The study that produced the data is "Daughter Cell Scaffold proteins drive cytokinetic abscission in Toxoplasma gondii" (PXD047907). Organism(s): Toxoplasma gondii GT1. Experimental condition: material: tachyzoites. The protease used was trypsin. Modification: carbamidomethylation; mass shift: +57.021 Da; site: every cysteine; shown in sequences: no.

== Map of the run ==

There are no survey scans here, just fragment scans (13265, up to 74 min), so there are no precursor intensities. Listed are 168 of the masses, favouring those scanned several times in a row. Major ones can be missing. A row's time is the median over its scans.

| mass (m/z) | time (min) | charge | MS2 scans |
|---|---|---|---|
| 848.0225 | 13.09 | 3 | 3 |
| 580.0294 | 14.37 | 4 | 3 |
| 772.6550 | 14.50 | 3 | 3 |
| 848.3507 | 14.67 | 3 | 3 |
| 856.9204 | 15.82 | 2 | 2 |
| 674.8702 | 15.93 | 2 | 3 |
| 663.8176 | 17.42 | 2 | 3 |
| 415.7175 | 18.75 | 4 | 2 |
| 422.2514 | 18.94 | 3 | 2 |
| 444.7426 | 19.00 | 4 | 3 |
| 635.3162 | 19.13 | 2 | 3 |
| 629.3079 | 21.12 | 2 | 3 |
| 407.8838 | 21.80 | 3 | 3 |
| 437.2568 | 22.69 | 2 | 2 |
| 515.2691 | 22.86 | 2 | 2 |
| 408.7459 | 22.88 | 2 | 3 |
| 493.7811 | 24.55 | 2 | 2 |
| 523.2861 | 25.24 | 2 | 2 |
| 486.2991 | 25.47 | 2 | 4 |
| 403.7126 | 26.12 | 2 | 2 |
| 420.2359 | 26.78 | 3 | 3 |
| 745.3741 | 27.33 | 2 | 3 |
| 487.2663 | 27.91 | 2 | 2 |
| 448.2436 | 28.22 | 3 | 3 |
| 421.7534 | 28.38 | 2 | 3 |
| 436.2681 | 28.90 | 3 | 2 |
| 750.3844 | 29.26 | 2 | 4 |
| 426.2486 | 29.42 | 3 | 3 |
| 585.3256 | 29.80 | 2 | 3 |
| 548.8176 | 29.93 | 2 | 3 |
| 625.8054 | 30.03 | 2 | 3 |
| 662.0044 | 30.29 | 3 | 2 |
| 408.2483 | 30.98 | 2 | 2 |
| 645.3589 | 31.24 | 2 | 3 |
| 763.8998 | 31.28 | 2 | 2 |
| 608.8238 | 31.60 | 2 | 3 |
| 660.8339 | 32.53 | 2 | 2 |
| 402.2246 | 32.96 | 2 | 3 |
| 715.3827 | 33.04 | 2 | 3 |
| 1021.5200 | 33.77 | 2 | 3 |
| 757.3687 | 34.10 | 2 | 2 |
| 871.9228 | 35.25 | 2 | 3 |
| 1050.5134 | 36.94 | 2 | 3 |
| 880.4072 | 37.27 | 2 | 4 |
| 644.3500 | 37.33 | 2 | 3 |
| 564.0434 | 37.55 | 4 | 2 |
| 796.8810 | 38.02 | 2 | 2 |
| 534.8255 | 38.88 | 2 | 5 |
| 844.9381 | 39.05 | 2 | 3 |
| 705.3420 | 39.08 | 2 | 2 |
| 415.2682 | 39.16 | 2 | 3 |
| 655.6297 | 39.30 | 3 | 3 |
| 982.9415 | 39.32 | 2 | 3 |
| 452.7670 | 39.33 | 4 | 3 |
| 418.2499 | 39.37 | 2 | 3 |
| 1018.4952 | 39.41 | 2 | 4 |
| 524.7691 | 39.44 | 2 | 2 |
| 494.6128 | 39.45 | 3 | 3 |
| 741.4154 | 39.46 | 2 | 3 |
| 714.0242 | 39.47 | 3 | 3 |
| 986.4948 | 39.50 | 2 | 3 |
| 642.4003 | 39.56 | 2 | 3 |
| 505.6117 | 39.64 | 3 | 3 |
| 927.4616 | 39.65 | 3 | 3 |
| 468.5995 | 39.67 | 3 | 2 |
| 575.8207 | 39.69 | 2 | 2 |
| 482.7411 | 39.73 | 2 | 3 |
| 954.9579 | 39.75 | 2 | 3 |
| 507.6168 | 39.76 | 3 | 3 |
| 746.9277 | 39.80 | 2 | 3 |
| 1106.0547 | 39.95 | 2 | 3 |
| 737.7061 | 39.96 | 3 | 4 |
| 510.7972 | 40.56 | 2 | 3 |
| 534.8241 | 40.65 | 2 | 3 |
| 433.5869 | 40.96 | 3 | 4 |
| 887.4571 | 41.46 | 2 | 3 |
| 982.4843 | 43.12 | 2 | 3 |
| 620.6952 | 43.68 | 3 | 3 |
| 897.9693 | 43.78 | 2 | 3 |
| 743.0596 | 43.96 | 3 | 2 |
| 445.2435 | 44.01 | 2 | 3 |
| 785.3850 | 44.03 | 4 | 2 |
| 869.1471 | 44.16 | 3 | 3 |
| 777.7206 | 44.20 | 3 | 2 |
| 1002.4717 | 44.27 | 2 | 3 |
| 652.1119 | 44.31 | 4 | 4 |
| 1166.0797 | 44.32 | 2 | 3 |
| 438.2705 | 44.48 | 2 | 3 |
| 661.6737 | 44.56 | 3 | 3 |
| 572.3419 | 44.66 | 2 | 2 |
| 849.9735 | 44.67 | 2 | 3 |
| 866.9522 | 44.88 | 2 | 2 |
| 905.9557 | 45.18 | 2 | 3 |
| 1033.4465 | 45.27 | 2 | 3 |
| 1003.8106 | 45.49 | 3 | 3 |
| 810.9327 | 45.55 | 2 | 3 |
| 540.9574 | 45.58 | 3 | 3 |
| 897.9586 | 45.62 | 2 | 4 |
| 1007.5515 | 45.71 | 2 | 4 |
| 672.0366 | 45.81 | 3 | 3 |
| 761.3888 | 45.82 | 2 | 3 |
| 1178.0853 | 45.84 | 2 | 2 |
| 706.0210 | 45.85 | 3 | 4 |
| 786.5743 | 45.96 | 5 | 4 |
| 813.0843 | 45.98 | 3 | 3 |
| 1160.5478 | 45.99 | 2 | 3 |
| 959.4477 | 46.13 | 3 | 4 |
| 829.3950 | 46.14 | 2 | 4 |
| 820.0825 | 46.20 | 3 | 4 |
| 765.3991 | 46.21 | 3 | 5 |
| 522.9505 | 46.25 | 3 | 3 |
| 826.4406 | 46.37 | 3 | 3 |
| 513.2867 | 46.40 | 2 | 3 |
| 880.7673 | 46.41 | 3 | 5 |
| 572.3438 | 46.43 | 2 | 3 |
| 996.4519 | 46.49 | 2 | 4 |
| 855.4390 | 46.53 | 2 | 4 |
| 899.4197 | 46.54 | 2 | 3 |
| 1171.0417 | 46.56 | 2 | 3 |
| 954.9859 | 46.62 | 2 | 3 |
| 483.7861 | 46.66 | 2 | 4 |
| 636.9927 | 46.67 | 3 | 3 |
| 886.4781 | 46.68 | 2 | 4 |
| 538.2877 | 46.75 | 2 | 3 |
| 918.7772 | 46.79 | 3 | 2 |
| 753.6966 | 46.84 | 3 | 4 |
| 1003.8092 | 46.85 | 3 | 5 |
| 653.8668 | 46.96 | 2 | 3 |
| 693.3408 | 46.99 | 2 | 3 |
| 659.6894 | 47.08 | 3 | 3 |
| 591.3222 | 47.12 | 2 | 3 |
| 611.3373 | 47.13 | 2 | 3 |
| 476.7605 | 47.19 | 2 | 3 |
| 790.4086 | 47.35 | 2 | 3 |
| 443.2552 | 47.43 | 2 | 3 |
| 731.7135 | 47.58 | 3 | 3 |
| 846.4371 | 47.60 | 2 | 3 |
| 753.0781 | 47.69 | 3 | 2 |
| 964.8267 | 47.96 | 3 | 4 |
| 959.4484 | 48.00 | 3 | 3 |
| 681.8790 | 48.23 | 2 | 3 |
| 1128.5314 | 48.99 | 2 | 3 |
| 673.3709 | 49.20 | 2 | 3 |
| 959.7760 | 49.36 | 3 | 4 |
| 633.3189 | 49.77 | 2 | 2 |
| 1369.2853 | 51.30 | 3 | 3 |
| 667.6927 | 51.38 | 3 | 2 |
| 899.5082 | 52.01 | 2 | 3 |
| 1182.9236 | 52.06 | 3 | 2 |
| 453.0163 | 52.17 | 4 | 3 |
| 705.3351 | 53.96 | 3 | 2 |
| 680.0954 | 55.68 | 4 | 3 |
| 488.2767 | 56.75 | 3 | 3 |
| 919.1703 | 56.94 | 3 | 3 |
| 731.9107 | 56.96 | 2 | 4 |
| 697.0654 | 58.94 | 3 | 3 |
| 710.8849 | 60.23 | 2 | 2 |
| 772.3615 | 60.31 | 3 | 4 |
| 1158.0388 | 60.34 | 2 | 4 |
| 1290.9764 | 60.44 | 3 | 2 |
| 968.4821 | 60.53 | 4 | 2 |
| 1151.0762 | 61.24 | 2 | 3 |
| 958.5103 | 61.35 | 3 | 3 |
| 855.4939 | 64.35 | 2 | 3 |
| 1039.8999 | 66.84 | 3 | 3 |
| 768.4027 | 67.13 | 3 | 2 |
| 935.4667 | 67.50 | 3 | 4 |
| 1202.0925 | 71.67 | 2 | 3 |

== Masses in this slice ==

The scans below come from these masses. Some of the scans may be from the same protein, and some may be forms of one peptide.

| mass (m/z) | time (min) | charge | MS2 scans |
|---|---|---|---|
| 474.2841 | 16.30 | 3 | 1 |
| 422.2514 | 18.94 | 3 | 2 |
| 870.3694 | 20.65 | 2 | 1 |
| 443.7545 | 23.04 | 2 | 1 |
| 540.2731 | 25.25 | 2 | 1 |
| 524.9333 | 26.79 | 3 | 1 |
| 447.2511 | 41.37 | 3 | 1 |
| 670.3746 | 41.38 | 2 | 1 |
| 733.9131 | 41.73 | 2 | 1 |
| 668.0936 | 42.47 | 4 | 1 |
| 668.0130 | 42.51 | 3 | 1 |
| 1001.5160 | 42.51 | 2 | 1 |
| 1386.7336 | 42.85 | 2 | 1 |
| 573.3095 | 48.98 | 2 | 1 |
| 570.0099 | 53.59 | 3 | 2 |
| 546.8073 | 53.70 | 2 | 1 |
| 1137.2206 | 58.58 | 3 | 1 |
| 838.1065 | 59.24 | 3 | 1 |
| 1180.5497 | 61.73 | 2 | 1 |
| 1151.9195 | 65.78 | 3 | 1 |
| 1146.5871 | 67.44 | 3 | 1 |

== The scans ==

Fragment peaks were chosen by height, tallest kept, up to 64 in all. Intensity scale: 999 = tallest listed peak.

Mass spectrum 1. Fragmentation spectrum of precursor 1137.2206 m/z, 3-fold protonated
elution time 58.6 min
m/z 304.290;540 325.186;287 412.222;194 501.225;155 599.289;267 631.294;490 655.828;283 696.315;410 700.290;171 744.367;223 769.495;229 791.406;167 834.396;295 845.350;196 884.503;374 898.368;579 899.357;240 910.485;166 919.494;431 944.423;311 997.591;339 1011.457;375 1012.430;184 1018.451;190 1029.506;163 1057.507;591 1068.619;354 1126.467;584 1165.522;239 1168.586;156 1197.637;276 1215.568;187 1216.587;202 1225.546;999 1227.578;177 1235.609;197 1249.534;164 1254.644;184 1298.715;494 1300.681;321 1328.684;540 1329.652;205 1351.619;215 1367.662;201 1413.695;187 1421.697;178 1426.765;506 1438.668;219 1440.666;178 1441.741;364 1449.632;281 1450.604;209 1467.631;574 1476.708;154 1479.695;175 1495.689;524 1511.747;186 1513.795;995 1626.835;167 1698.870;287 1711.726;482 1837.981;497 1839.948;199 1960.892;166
Possible identities:
1. REEGQMNVIGTLLGTVSEGNVVDISDCFVDR [0.90]
Interpreted peaks: 599.29 b11-H2O 2+, 655.83 b12-H2O 2+, 696.32 y5, 791.41 b15-H2O 2+, 845.35 b7, 898.37 y7, 944.42 b8, 1011.46 y8, 1029.51 a9, 1057.51 b9, 1126.47 y9, 1215.57 b11, 1225.55 y10, 1328.68 b12, 1438.67 y12, 1441.74 b13, 1495.69 y13, 1698.87 b16, 1711.73 y15

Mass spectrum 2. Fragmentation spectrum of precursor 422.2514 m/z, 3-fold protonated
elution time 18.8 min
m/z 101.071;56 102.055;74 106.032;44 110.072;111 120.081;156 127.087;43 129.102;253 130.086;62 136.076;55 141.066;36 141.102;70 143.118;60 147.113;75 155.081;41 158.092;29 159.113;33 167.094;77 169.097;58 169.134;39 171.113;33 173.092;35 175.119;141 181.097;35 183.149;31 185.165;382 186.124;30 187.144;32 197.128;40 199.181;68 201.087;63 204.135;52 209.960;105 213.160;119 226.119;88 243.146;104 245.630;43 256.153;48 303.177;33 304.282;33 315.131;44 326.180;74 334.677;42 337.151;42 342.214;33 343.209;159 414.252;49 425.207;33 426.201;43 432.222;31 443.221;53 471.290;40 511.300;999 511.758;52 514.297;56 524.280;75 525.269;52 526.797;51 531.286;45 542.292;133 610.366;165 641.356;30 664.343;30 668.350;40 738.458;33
Possible identities:
1. IVAENKVPAPAR [0.99]
Interpreted peaks: 102.06 imm(E), 141.10 PA-CO internal, 143.12 VA-CO internal, 158.09 y1-NH3, 169.10 PA internal, 169.13 VP-CO internal, 171.11 VA internal, 173.09 AE-CO internal, 175.12 y1, 185.17 a2, 197.13 VP internal, 201.09 AE internal, 213.16 b2, 243.15 NK internal, 256.15 y5 2+, 315.13 AEN internal, 326.18 y3-NH3, 342.21 NKV internal, 343.21 y3, 511.30 y5, 526.80 y10 2+, 610.37 y6, 738.46 y7

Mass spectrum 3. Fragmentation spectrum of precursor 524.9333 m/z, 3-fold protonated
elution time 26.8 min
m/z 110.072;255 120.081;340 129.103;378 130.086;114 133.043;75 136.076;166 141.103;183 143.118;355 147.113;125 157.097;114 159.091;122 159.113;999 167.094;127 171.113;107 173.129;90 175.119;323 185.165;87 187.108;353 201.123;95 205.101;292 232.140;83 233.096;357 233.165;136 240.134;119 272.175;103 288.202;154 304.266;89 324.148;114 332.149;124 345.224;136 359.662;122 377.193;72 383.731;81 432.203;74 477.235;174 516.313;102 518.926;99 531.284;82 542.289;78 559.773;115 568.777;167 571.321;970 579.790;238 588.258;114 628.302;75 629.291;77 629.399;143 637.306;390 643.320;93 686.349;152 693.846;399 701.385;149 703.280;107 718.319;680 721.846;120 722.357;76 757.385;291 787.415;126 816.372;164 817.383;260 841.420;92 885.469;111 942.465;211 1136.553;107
Possible identities:
1. SVLDGSEKADPEIGR [0.99]
Interpreted peaks: 159.11 a2, 175.12 y1, 187.11 b2, 232.14 y2, 345.22 y3, 518.93 precursor-H2O 3+, 571.32 y5, 579.79 y11 2+, 628.30 y12-H2O 2+, 637.31 y12 2+, 686.35 y6, 693.85 y13 2+, 757.39 y7, 885.47 y8

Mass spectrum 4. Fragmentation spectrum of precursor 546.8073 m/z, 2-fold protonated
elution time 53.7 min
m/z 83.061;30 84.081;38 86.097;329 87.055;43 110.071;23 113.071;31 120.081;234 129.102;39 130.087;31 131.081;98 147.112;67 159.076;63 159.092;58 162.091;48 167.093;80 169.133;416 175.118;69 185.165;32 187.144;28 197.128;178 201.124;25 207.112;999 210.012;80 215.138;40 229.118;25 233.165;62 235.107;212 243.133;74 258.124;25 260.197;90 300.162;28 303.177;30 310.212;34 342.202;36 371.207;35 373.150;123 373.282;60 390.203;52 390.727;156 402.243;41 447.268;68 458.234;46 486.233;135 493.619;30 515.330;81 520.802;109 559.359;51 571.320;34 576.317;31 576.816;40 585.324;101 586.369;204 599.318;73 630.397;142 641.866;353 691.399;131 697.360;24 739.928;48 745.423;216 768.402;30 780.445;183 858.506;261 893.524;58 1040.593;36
Possible identities:
1. SFLDAWLLK [0.99]
Interpreted peaks: 84.08 imm(K-NH3), 86.10 imm(L/I), 120.08 imm(F), 129.10 y1-H2O, 130.09 y1-NH3, 147.11 y1, 159.09 imm(W), 201.12 LD-CO internal, 207.11 a2, 229.12 LD internal, 235.11 b2, 258.12 AW internal, 260.20 y2, 371.21 AWL internal, 373.15 DAW internal, 373.28 y3, 486.23 LDAW internal, 559.36 y4, 630.40 y5, 745.42 y6, 858.51 y7

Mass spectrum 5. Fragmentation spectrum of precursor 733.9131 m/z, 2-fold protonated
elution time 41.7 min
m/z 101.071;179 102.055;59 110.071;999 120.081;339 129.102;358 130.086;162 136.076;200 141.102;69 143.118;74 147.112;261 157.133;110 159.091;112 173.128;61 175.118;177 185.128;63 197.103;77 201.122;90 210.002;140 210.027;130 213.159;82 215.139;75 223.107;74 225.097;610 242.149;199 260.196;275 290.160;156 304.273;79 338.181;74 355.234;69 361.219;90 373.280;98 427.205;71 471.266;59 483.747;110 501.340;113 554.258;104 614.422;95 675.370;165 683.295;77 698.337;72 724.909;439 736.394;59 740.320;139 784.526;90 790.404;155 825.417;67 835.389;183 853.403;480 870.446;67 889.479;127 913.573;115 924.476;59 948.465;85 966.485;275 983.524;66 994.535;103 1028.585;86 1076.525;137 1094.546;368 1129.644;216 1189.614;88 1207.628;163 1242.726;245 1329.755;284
Possible identities:
1. HSLTDEGLLQIIK [0.99]
Interpreted peaks: 101.07 imm(Q), 102.06 imm(E), 110.07 imm(H), 129.10 y1-H2O, 130.09 y1-NH3, 147.11 y1, 173.13 SL-CO internal, 197.10 a2, 201.12 SL internal, 215.14 LT internal, 225.10 b2, 242.15 LQ internal, 260.20 y2, 338.18 b3, 355.23 LLQ internal, 373.28 y3, 427.21 b8 2+, 483.75 b9 2+, 501.34 y4, 554.26 b5, 614.42 y5, 683.30 b6, 724.91 precursor-H2O 2+, 740.32 b7, 784.53 y7, 835.39 b8-H2O, 853.40 b8, 913.57 y8, 966.49 b9, 1076.53 b10-H2O, 1094.55 b10, 1129.64 y10, 1189.61 b11-H2O, 1207.63 b11, 1242.73 y11, 1329.76 y12

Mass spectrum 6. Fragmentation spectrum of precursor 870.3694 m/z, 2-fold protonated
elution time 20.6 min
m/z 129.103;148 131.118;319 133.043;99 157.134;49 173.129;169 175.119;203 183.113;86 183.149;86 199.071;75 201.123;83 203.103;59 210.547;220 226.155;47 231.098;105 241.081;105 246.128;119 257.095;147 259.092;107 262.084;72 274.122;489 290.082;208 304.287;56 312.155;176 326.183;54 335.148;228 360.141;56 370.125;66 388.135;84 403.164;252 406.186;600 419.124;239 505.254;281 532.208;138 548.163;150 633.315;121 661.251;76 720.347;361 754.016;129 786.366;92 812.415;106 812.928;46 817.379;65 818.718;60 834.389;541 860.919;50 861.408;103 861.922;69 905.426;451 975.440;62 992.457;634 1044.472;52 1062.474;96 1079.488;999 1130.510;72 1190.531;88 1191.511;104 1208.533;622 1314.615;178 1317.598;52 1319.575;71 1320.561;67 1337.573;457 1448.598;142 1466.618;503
Possible identities:
1. LCEEESSANSQVACR [0.99]
Interpreted peaks: 133.04 imm(C(cam)), 175.12 y1, 231.10 EE-CO internal, 241.08 EE-H2O internal, 246.13 a2, 259.09 EE internal, 262.08 CE-CO internal, 274.12 b2, 290.08 CE internal, 335.15 y2, 370.13 EEE-H2O internal, 388.14 EEE internal, 403.16 b3, 406.19 y3, 419.12 CEE internal, 505.25 y4, 532.21 b4, 548.16 CEEE internal, 633.32 y5, 661.25 b5, 720.35 y6, 834.39 y7, 905.43 y8, 975.44 y9-NH3, 992.46 y9, 1079.49 y10, 1190.53 y11-H2O, 1191.51 y11-NH3, 1208.53 y11, 1319.58 y12-H2O, 1337.57 y12, 1448.60 y13-H2O, 1466.62 y13

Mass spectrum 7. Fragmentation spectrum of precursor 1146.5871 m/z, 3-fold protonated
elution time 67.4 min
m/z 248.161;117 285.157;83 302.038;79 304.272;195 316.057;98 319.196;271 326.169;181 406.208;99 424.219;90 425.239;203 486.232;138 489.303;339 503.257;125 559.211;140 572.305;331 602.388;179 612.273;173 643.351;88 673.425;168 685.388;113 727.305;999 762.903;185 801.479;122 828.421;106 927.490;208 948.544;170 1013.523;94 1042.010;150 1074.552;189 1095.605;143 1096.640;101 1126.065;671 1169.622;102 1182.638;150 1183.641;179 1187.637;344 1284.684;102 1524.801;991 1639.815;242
Possible identities:
1. QGVFAPIDVFIPAGPTGMDPGSTSFFQALGIATK [0.99]
Interpreted peaks: 248.16 y2, 285.16 b3, 319.20 y3, 326.17 PID internal, 424.22 PAGPT internal, 425.24 PIDV internal, 486.23 b5-NH3, 489.30 y5, 503.26 b5, 572.31 PIDVF internal, 602.39 y6, 673.43 y7, 685.39 PIDVFI internal, 762.90 y15 2+, 801.48 y8, 828.42 b8, 927.49 b9, 948.54 y9, 1042.01 y21 2+, 1074.55 b10, 1095.61 y10, 1126.07 y23 2+, 1169.62 b11-H2O, 1182.64 y11, 1183.64 y11 isotope, 1187.64 b11, 1284.68 b12, 1524.80 y15, 1639.82 y16

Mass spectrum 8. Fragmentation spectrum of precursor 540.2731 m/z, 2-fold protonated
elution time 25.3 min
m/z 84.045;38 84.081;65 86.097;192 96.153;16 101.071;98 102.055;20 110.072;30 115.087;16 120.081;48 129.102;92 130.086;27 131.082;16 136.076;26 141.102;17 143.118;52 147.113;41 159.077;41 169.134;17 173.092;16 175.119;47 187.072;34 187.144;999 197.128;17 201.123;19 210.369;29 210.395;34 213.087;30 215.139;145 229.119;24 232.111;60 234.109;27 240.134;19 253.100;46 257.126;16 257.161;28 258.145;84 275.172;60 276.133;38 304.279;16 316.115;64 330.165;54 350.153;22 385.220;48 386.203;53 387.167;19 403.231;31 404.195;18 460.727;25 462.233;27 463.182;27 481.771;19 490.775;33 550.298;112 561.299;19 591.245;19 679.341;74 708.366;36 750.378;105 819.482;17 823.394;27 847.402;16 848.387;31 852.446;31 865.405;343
Possible identities:
1. TLDAEFQQK [0.99]
Interpreted peaks: 84.05 imm(E-H2O), 84.08 imm(K-NH3), 86.10 imm(L/I), 101.07 imm(Q), 102.06 imm(E), 120.08 imm(F), 129.10 y1-H2O, 130.09 y1-NH3, 147.11 y1, 159.08 DA-CO internal, 187.07 DA internal, 187.14 a2, 197.13 b2-H2O, 201.12 LD-CO internal, 215.14 b2, 229.12 LD internal, 257.13 QQ internal, 257.16 y2-H2O, 258.15 y2-NH3, 275.17 y2, 276.13 FQ internal, 316.12 DAE internal, 330.17 b3, 385.22 y3-H2O, 386.20 y3-NH3, 403.23 y3, 404.20 FQQ internal, 463.18 DAEF internal, 550.30 y4, 679.34 y5, 750.38 y6, 847.40 y7-H2O, 848.39 y7-NH3, 865.41 y7

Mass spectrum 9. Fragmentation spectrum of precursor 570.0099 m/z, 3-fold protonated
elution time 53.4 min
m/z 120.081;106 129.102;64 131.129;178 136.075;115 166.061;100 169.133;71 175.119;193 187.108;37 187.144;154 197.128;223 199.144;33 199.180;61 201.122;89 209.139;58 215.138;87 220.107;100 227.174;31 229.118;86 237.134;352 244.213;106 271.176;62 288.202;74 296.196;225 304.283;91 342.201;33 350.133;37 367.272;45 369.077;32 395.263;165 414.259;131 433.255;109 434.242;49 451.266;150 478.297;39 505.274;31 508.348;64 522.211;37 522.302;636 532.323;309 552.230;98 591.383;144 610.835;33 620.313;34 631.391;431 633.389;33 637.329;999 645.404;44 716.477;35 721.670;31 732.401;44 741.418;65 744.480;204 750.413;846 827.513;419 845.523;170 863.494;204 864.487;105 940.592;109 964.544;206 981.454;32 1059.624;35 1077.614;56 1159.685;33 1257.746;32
Possible identities:
1. VHPVVVLTILDAYLR [0.99]
Interpreted peaks: 136.08 imm(Y), 169.13 PV-CO internal, 175.12 y1, 187.14 LT-CO internal, 197.13 PV internal, 199.14 VV internal, 199.18 IL-CO internal, 201.12 LD-CO internal, 209.14 a2, 215.14 LT internal, 227.17 IL internal, 229.12 LD internal, 237.13 b2, 271.18 y2-NH3, 288.20 y2, 296.20 PVV internal, 342.20 ILD internal, 350.13 DAY internal, 395.26 PVVV internal, 414.26 b8-H2O 2+, 433.26 b4, 434.24 y3-NH3, 451.27 y3, 505.27 y4-NH3, 508.35 PVVVL internal, 522.30 y4, 532.32 b5, 631.39 b6, 637.33 y5, 716.48 a7, 732.40 y6-H2O, 744.48 b7, 750.41 y6, 827.51 b8-H2O, 845.52 b8, 863.49 y7, 940.59 b9-H2O, 964.54 y8, 1059.62 y9-H2O, 1257.75 b12

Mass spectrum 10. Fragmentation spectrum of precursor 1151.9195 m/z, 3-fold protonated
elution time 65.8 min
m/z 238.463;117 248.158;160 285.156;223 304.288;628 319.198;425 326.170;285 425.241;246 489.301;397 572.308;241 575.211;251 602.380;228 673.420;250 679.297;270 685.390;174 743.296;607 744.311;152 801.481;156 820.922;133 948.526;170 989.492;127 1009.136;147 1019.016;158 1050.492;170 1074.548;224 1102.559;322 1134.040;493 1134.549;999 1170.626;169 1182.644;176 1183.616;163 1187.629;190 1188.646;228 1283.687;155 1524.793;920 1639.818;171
Compared with scan 7, the neutral mass is about 16.00 Da heavier. Recurring here: scan 7's y5, y6, y7, y8, y9, y11, y15 and y16. Shifted by that mass, divided by the ion's charge: that scan's y23 2+ to 1134.04.
Possible identities:
1. QGVFAPIDVFIPAGPTGM(+15.99)DPGSTSFFQALGIATK [0.85]
Interpreted peaks: 248.16 y2, 285.16 b3, 319.20 y3, 326.17 PID internal, 489.30 y5, 602.38 y6, 673.42 y7, 685.39 PIDVFI internal, 801.48 y8, 948.53 y9, 1074.55 b10, 1134.04 y23 2+, 1134.55 y23 2+ isotope, 1170.63 b11-NH3, 1182.64 y11, 1187.63 b11, 1283.69 y12, 1524.79 y15, 1639.82 y16

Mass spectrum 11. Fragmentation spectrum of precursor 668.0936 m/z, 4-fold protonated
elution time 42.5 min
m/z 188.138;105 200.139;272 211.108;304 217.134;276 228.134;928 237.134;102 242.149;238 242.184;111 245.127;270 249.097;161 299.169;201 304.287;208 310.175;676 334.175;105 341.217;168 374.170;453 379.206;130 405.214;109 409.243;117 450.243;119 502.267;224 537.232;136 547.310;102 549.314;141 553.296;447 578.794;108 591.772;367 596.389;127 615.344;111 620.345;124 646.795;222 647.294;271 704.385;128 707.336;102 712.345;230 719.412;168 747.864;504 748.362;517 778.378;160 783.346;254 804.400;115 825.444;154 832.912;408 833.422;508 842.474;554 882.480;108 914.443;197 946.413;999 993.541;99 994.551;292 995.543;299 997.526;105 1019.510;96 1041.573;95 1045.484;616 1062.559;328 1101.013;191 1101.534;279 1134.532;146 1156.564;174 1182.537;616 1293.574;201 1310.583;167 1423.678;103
Possible identities:
1. LNIKPFEYGLAIQHVYDDGSVYK [0.99]
Interpreted peaks: 200.14 a2, 211.11 b2-NH3, 217.13 PF-CO internal, 228.13 b2, 237.13 HV internal, 242.15 IQ internal, 242.18 IK internal, 245.13 PF internal, 310.18 y2, 334.18 YGL internal, 341.22 b3, 374.17 PFE internal, 379.21 IQH internal, 405.21 YGLA internal, 409.24 y3, 450.24 AIQH internal, 502.27 KPFE internal, 537.23 PFEY internal, 553.30 y5, 591.77 y10 2+, 646.80 y11-H2O 2+, 647.29 y11-NH3 2+, 707.34 PFEYGL internal, 712.35 y12 2+, 747.86 y13 2+, 748.36 y13 2+ isotope, 783.35 y7, 804.40 y14 2+, 825.44 b7-NH3, 832.91 y15 2+, 842.47 b7, 914.44 y16 2+, 946.41 y8, 1045.48 y9, 1062.56 b9, 1101.01 y19 2+, 1156.56 y20-NH3 2+, 1182.54 y10, 1293.57 y11-NH3, 1310.58 y11, 1423.68 y12

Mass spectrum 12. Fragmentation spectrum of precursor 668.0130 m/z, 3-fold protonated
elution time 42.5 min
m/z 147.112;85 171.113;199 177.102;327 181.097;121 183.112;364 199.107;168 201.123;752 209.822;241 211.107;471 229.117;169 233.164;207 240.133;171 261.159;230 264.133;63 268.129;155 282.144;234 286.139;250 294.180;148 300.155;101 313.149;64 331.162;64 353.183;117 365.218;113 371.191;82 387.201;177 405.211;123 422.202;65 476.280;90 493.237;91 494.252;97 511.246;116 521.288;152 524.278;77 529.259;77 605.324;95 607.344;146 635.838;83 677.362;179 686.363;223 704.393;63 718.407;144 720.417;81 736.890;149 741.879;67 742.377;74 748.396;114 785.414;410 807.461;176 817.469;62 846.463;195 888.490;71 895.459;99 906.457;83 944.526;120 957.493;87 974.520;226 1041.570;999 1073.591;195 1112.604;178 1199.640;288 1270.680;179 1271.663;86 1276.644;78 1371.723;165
Possible identities:
1. EVGFPTTASAPHSILEAFK [0.99]
Interpreted peaks: 147.11 y1, 171.11 PT-CO internal, 181.10 PT-H2O internal, 183.11 y3 2+, 199.11 PT internal, 201.12 a2, 211.11 b2-H2O, 229.12 b2, 268.13 b3-H2O, 282.14 PTT-H2O internal, 286.14 b3, 294.18 y2, 300.16 PTT internal, 331.16 TASA internal, 365.22 y3, 371.19 PTTA internal, 494.25 y4, 521.29 y9 2+, 529.26 PTTASA internal, 607.34 y5, 635.84 y12 2+, 677.36 y13-H2O 2+, 686.36 y13 2+, 720.42 y6, 736.89 y14 2+, 785.41 y15 2+, 807.46 y7, 944.53 y8, 1041.57 y9, 1112.60 y10, 1199.64 y11, 1270.68 y12, 1371.72 y13

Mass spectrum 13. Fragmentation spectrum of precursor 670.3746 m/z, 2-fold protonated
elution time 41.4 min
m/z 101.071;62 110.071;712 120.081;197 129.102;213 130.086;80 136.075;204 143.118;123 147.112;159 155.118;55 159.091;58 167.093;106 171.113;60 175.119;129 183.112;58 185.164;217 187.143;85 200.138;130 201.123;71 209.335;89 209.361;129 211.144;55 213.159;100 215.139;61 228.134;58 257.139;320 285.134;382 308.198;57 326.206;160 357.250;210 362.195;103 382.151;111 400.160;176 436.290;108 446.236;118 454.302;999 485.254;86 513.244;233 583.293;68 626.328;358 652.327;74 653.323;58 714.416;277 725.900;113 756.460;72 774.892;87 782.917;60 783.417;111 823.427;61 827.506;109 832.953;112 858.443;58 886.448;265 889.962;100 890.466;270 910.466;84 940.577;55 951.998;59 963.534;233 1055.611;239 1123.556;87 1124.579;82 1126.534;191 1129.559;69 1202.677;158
Possible identities:
1. HFDILPYPPLK [0.99]
Interpreted peaks: 110.07 imm(H), 120.08 imm(F), 129.10 y1-H2O, 130.09 y1-NH3, 136.08 imm(Y), 147.11 y1, 211.14 LP internal, 257.14 a2, 285.13 b2, 308.20 PPL internal, 357.25 y3, 362.20 b6 2+, 382.15 b3-H2O, 400.16 b3, 436.29 y4-H2O, 454.30 y4, 513.24 b4, 626.33 b5, 714.42 y6, 827.51 y7, 858.44 a7, 886.45 b7, 940.58 y8, 1055.61 y9, 1202.68 y10

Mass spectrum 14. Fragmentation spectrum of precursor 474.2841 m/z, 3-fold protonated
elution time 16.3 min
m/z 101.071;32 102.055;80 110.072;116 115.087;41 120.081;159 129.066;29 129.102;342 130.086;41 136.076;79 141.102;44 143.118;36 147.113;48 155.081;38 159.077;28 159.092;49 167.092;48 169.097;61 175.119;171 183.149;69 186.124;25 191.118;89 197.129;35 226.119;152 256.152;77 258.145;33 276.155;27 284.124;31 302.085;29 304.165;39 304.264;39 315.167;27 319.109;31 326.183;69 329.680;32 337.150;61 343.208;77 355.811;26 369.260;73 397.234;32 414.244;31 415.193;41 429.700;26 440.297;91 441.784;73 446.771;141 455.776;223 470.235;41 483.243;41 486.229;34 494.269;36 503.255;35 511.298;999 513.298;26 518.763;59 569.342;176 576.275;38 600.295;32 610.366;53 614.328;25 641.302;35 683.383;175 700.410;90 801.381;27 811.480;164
Relative to scan 2, the neutral mass is about 156.10 Da heavier. Shared peaks include that scan's y1, y3, y5, y5 2+ and y6. Moved by the same mass: that scan's b2 to 369.26 (b3 here).
Possible identities:
1. RIVAENKVPAPAR [0.99]
Interpreted peaks: 102.06 imm(E), 141.10 PA-CO internal, 169.10 PA internal, 175.12 y1, 197.13 VP internal, 256.15 y5 2+, 326.18 y3-NH3, 343.21 y3, 369.26 b3, 397.23 b7-H2O 2+, 414.24 y4, 440.30 b4, 446.77 b8-H2O 2+, 455.78 b8 2+, 494.27 y5-NH3, 511.30 y5, 569.34 b5, 610.37 y6, 683.38 b6, 811.48 b7

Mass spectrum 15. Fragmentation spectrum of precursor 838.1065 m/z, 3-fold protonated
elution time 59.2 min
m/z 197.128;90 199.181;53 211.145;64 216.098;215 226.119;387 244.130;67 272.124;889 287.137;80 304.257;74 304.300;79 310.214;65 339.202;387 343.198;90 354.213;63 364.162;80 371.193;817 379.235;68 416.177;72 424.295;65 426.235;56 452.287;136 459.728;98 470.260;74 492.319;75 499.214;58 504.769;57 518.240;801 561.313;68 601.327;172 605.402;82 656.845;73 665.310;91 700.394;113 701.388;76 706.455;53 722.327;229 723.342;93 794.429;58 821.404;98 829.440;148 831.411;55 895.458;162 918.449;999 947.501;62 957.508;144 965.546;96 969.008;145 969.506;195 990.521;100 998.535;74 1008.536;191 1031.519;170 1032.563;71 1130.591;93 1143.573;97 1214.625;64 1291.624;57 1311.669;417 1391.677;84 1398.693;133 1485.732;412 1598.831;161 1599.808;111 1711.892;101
Possible identities:
1. SQAETPPLALITCVLPVGFPGCGK [0.99]
Interpreted peaks: 216.10 b2, 287.14 b3, 310.21 VLP internal, 364.16 y3, 379.24 PPLA internal, 416.18 b4, 459.73 y9 2+, 492.32 PPLAL internal, 499.21 b5-H2O, 518.24 y5, 605.40 PPLALI internal, 665.31 y6, 722.33 y7, 821.40 y8, 895.46 b9, 918.45 y9, 990.52 b10-H2O, 998.54 y19 2+, 1008.54 b10, 1031.52 y10, 1130.59 y11, 1391.68 y13, 1599.81 y15-H2O

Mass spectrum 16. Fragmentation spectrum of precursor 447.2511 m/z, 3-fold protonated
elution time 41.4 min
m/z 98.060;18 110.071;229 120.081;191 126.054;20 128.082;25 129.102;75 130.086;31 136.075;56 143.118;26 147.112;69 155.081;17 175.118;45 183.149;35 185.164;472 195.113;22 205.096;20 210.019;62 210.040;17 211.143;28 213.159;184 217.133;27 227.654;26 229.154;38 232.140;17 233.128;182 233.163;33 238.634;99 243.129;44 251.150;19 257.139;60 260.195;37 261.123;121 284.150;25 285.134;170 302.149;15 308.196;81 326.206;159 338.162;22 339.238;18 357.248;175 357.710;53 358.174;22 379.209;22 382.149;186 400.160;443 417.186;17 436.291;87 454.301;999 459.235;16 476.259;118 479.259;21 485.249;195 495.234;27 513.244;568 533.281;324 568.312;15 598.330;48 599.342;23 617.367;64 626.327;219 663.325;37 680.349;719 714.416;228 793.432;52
The same neutral mass as scan 13, at another charge and at about the same time. Recurring here: that scan's b2, b3, b4, b5, y1, y3, y4 and y6.
Possible identities:
1. HFDILPYPPLK [0.99]
Interpreted peaks: 110.07 imm(H), 120.08 imm(F), 129.10 y1-H2O, 130.09 y1-NH3, 136.08 imm(Y), 147.11 y1, 183.15 LP-CO internal, 195.11 PP internal, 211.14 LP internal, 227.65 y4 2+, 233.13 PY-CO internal, 257.14 a2, 260.20 y2, 261.12 PY internal, 285.13 b2, 308.20 PPL internal, 339.24 y3-H2O, 357.25 y3, 357.71 y6 2+, 358.17 PYP internal, 382.15 b3-H2O, 400.16 b3, 436.29 y4-H2O, 454.30 y4, 485.25 a4, 495.23 b4-H2O, 513.24 b4, 568.31 PYPPL internal, 598.33 a5, 617.37 y5, 626.33 b5, 714.42 y6
Apparently also in the isolation window: VLFGPFGR (2+), giving 175.12 y1, 213.16 b2, 232.14 y2, 379.21 y3, 476.26 y4, 533.28 y5, 680.35 y6, 793.43 y7

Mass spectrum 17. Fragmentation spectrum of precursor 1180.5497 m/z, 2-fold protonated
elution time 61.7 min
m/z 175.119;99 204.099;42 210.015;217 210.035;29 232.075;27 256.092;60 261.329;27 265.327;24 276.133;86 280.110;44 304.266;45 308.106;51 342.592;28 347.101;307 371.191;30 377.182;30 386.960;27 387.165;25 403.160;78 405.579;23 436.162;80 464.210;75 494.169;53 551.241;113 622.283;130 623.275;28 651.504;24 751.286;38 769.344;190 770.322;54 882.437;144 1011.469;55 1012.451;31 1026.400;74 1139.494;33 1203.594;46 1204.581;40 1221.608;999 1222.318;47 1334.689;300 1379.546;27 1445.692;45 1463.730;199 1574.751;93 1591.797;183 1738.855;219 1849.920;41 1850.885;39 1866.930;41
Possible identities:
1. DACFQFQELPLELFASSSDR [0.99]
Interpreted peaks: 175.12 y1, 232.08 AC internal, 276.13 FQ internal, 280.11 CF-CO internal, 308.11 CF internal, 347.10 b3, 371.19 QEL internal, 377.18 y3, 436.16 CFQ internal, 464.21 y4, 494.17 b4, 551.24 y5, 622.28 y6, 751.29 b6-H2O, 769.34 y7, 882.44 y8, 1011.47 y9, 1026.40 b8, 1139.49 b9, 1203.59 y11-H2O, 1204.58 y11-NH3, 1221.61 y11, 1334.69 y12, 1463.73 y13, 1574.75 y14-NH3, 1591.80 y14, 1738.86 y15, 1849.92 y16-NH3, 1866.93 y16

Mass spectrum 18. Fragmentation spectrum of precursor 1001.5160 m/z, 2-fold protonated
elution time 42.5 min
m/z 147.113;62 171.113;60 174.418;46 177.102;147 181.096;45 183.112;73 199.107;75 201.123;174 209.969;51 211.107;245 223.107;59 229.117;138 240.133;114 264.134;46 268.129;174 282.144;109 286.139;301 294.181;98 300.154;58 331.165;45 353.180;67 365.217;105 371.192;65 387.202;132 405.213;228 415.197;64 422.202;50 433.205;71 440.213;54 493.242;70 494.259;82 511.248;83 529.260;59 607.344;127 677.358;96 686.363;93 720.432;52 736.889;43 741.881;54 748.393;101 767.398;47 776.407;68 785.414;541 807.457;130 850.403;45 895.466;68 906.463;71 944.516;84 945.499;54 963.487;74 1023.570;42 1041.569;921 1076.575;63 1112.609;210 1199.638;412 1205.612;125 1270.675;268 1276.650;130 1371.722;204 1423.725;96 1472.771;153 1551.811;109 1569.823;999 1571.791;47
The same neutral mass as scan 12, at another charge and at about the same time. Recurring here: that scan's y9, y10, y11, y12, y13, y13 2+, y14 2+ and y15 2+.
Possible identities:
1. EVGFPTTASAPHSILEAFK [0.99]
Interpreted peaks: 147.11 y1, 171.11 PT-CO internal, 181.10 PT-H2O internal, 199.11 PT internal, 201.12 a2, 211.11 b2-H2O, 229.12 b2, 268.13 b3-H2O, 282.14 PTT-H2O internal, 286.14 b3, 294.18 y2, 300.15 PTT internal, 365.22 y3, 371.19 PTTA internal, 405.21 a4, 415.20 b4-H2O, 433.21 b4, 494.26 y4, 529.26 PTTASA internal, 607.34 y5, 677.36 y13-H2O 2+, 686.36 y13 2+, 720.43 y6, 736.89 y14 2+, 776.41 y15-H2O 2+, 785.41 y15 2+, 807.46 y7, 944.52 y8, 1041.57 y9, 1112.61 y10, 1199.64 y11, 1270.68 y12, 1371.72 y13, 1472.77 y14, 1551.81 y15-H2O, 1569.82 y15

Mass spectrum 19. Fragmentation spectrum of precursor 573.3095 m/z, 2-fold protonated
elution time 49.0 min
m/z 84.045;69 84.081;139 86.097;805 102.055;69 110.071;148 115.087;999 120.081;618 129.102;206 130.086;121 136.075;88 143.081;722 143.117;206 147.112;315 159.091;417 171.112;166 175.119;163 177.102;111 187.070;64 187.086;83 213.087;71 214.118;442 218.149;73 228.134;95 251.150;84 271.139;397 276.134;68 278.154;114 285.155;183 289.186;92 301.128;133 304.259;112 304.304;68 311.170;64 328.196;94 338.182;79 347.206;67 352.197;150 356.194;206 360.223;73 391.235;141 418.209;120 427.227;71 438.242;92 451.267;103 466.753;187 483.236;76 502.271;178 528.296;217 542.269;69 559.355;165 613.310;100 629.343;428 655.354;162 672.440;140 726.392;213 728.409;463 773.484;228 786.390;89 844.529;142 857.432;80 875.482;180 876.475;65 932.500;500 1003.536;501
Possible identities: not identified
Seems to contain ions of: GGWATLSALLR (2+), giving 175.12 y1, 301.13 b3, 559.36 y5, 672.44 y6, 773.48 y7, 844.53 y8

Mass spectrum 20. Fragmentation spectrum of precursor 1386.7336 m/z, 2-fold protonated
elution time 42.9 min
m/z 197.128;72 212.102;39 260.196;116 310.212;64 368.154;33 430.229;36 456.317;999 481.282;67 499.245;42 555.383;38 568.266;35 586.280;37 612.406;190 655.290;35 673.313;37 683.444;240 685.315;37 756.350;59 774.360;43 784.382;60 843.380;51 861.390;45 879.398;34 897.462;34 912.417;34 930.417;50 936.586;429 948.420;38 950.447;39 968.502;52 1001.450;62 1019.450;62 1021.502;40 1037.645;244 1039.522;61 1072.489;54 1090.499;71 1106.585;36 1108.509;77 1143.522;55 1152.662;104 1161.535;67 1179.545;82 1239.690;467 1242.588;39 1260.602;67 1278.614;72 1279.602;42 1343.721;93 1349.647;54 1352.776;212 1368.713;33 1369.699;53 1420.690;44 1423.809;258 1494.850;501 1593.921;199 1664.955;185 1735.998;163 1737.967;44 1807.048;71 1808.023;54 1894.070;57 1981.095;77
Possible identities:
1. ASALSSSSTSSAAAVAAISDTPGVAGVPVIK [0.99]
Interpreted peaks: 197.13 VP internal, 212.10 b3-H2O, 260.20 y2, 310.21 PVI internal, 430.23 b5, 456.32 y4, 499.25 b6-H2O, 555.38 y5, 586.28 b7-H2O, 612.41 y6, 673.31 b8-H2O, 683.44 y7, 774.36 b9-H2O, 861.39 b10-H2O, 879.40 b10, 936.59 y10, 948.42 b11-H2O, 1090.50 b13-H2O, 1108.51 b13, 1152.66 y12, 1161.54 b14-H2O, 1179.55 b14, 1239.69 y13, 1260.60 b15-H2O, 1278.61 b15, 1349.65 b16, 1352.78 y14, 1420.69 b17, 1423.81 y15, 1494.85 y16, 1593.92 y17, 1664.96 y18, 1736.00 y19, 1894.07 y21, 1981.10 y22

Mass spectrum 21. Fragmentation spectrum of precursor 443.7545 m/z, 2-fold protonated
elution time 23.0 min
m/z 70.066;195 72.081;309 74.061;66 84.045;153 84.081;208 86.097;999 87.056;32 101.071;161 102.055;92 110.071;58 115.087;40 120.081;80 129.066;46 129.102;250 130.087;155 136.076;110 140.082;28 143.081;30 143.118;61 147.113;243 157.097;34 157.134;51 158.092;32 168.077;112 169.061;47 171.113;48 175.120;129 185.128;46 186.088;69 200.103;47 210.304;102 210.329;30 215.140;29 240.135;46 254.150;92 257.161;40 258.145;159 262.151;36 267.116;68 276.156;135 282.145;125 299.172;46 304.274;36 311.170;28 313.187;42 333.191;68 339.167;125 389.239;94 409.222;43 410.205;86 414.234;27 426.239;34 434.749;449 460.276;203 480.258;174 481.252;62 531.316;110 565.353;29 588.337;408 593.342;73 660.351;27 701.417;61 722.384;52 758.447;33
Possible identities:
1. QGLGAALEK [0.99]
Interpreted peaks: 84.05 imm(E-H2O), 84.08 imm(K-NH3), 86.10 imm(L/I), 101.07 a1, 102.06 imm(E), 115.09 AA-CO internal, 129.07 GA internal, 129.10 y1-H2O, 130.09 y1-NH3, 143.08 AA internal, 143.12 GL-CO internal, 147.11 y1, 157.13 AL-CO internal, 158.09 a2, 168.08 b2-H2O, 169.06 b2-NH3, 171.11 GL internal, 185.13 AL internal, 186.09 b2, 200.10 GAA internal, 258.15 y2-H2O, 276.16 y2, 282.15 b3-NH3, 299.17 b3, 313.19 LGAA internal, 339.17 b4-NH3, 389.24 y3, 409.22 b5-H2O, 410.21 b5-NH3, 434.75 precursor-H2O 2+, 460.28 y4, 480.26 b6-H2O, 531.32 y5, 588.34 y6, 593.34 b7-H2O, 701.42 y7, 722.38 b8-H2O, 758.45 y8

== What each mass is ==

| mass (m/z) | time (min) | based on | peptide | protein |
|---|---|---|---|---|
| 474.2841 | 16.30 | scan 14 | RIVAENKVPAPAR | 60S acidic ribosomal protein P0 (A0A125YFP0) |
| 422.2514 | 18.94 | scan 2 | IVAENKVPAPAR | 60S acidic ribosomal protein P0 (A0A125YFP0) |
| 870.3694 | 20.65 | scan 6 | LCEEESSANSQVACR | Uncharacterized protein (S7VW94) |
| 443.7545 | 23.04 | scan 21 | QGLGAALEK | Putative eukaryotic initiation factor-3, subunit 5 (A0A125YGD9) |
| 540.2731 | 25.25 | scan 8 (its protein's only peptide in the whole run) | TLDAEFQQK | Uncharacterized protein (S7UIQ1) (rests on one peptide) |
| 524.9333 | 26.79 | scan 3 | SVLDGSEKADPEIGR | Putative eukaryotic initiation factor-3, subunit 5 (A0A125YGD9) |
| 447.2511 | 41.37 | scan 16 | HFDILPYPPLK | Putative eukaryotic initiation factor-3, subunit 5 (A0A125YGD9) |
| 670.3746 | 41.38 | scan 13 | HFDILPYPPLK | Putative eukaryotic initiation factor-3, subunit 5 (A0A125YGD9) |
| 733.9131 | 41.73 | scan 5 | HSLTDEGLLQIIK | Putative eukaryotic initiation factor-3, subunit 5 (A0A125YGD9) |
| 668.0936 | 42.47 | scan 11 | LNIKPFEYGLAIQHVYDDGSVYK | 60S acidic ribosomal protein P0 (A0A125YFP0) |
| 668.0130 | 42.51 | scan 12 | EVGFPTTASAPHSILEAFK | 60S acidic ribosomal protein P0 (A0A125YFP0) |
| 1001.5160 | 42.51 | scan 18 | EVGFPTTASAPHSILEAFK | 60S acidic ribosomal protein P0 (A0A125YFP0) |
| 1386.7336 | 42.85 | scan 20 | ASALSSSSTSSAAAVAAISDTPGVAGVPVIK | Putative eukaryotic initiation factor-3, subunit 5 (A0A125YGD9) |
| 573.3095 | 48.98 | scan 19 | not assigned | - |
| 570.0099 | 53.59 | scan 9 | VHPVVVLTILDAYLR | Putative eukaryotic initiation factor-3, subunit 5 (A0A125YGD9) |
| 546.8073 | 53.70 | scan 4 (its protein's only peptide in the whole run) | SFLDAWLLK | DNA polymerase (S7UYK5) (rests on one peptide) |
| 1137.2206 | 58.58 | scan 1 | REEGQMNVIGTLLGTVSEGNVVDISDCFVDR | Putative eukaryotic initiation factor-3, subunit 5 (A0A125YGD9) |
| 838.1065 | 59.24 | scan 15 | SQAETPPLALITCVLPVGFPGCGK | Uncharacterized protein (S7VW94) |
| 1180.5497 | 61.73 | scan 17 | DACFQFQELPLELFASSSDR | Putative eukaryotic initiation factor-3, subunit 5 (A0A125YGD9) |
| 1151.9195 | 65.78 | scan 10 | QGVFAPIDVFIPAGPTGM(+15.99)DPGSTSFFQALGIATK | 60S acidic ribosomal protein P0 (A0A125YFP0) |
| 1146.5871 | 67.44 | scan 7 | QGVFAPIDVFIPAGPTGMDPGSTSFFQALGIATK | 60S acidic ribosomal protein P0 (A0A125YFP0) |

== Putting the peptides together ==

- Scans 1, 3, 5, 9, 13, 16, 17, 20 and 21: 8 peptides of Putative eukaryotic initiation factor-3, subunit 5 (TGGT1_228190, A0A125YGD9). These scans cover residues 21-31, 34-92, 182-201, 226-265 and 279-293 of its 346 residues.
- Scans 2, 7, 10, 11, 12, 14 and 18: 5 peptides of 60S acidic ribosomal protein P0 (TGGT1_218410, A0A125YFP0). These scans cover residues 101-147, 179-201 and 229-247 of its 314 residues.
- Scans 6 and 15: 2 peptides of Uncharacterized protein (TGGT1_283550, S7VW94). These scans cover residues 2716-2739 and 2960-2974 of its 4211 residues.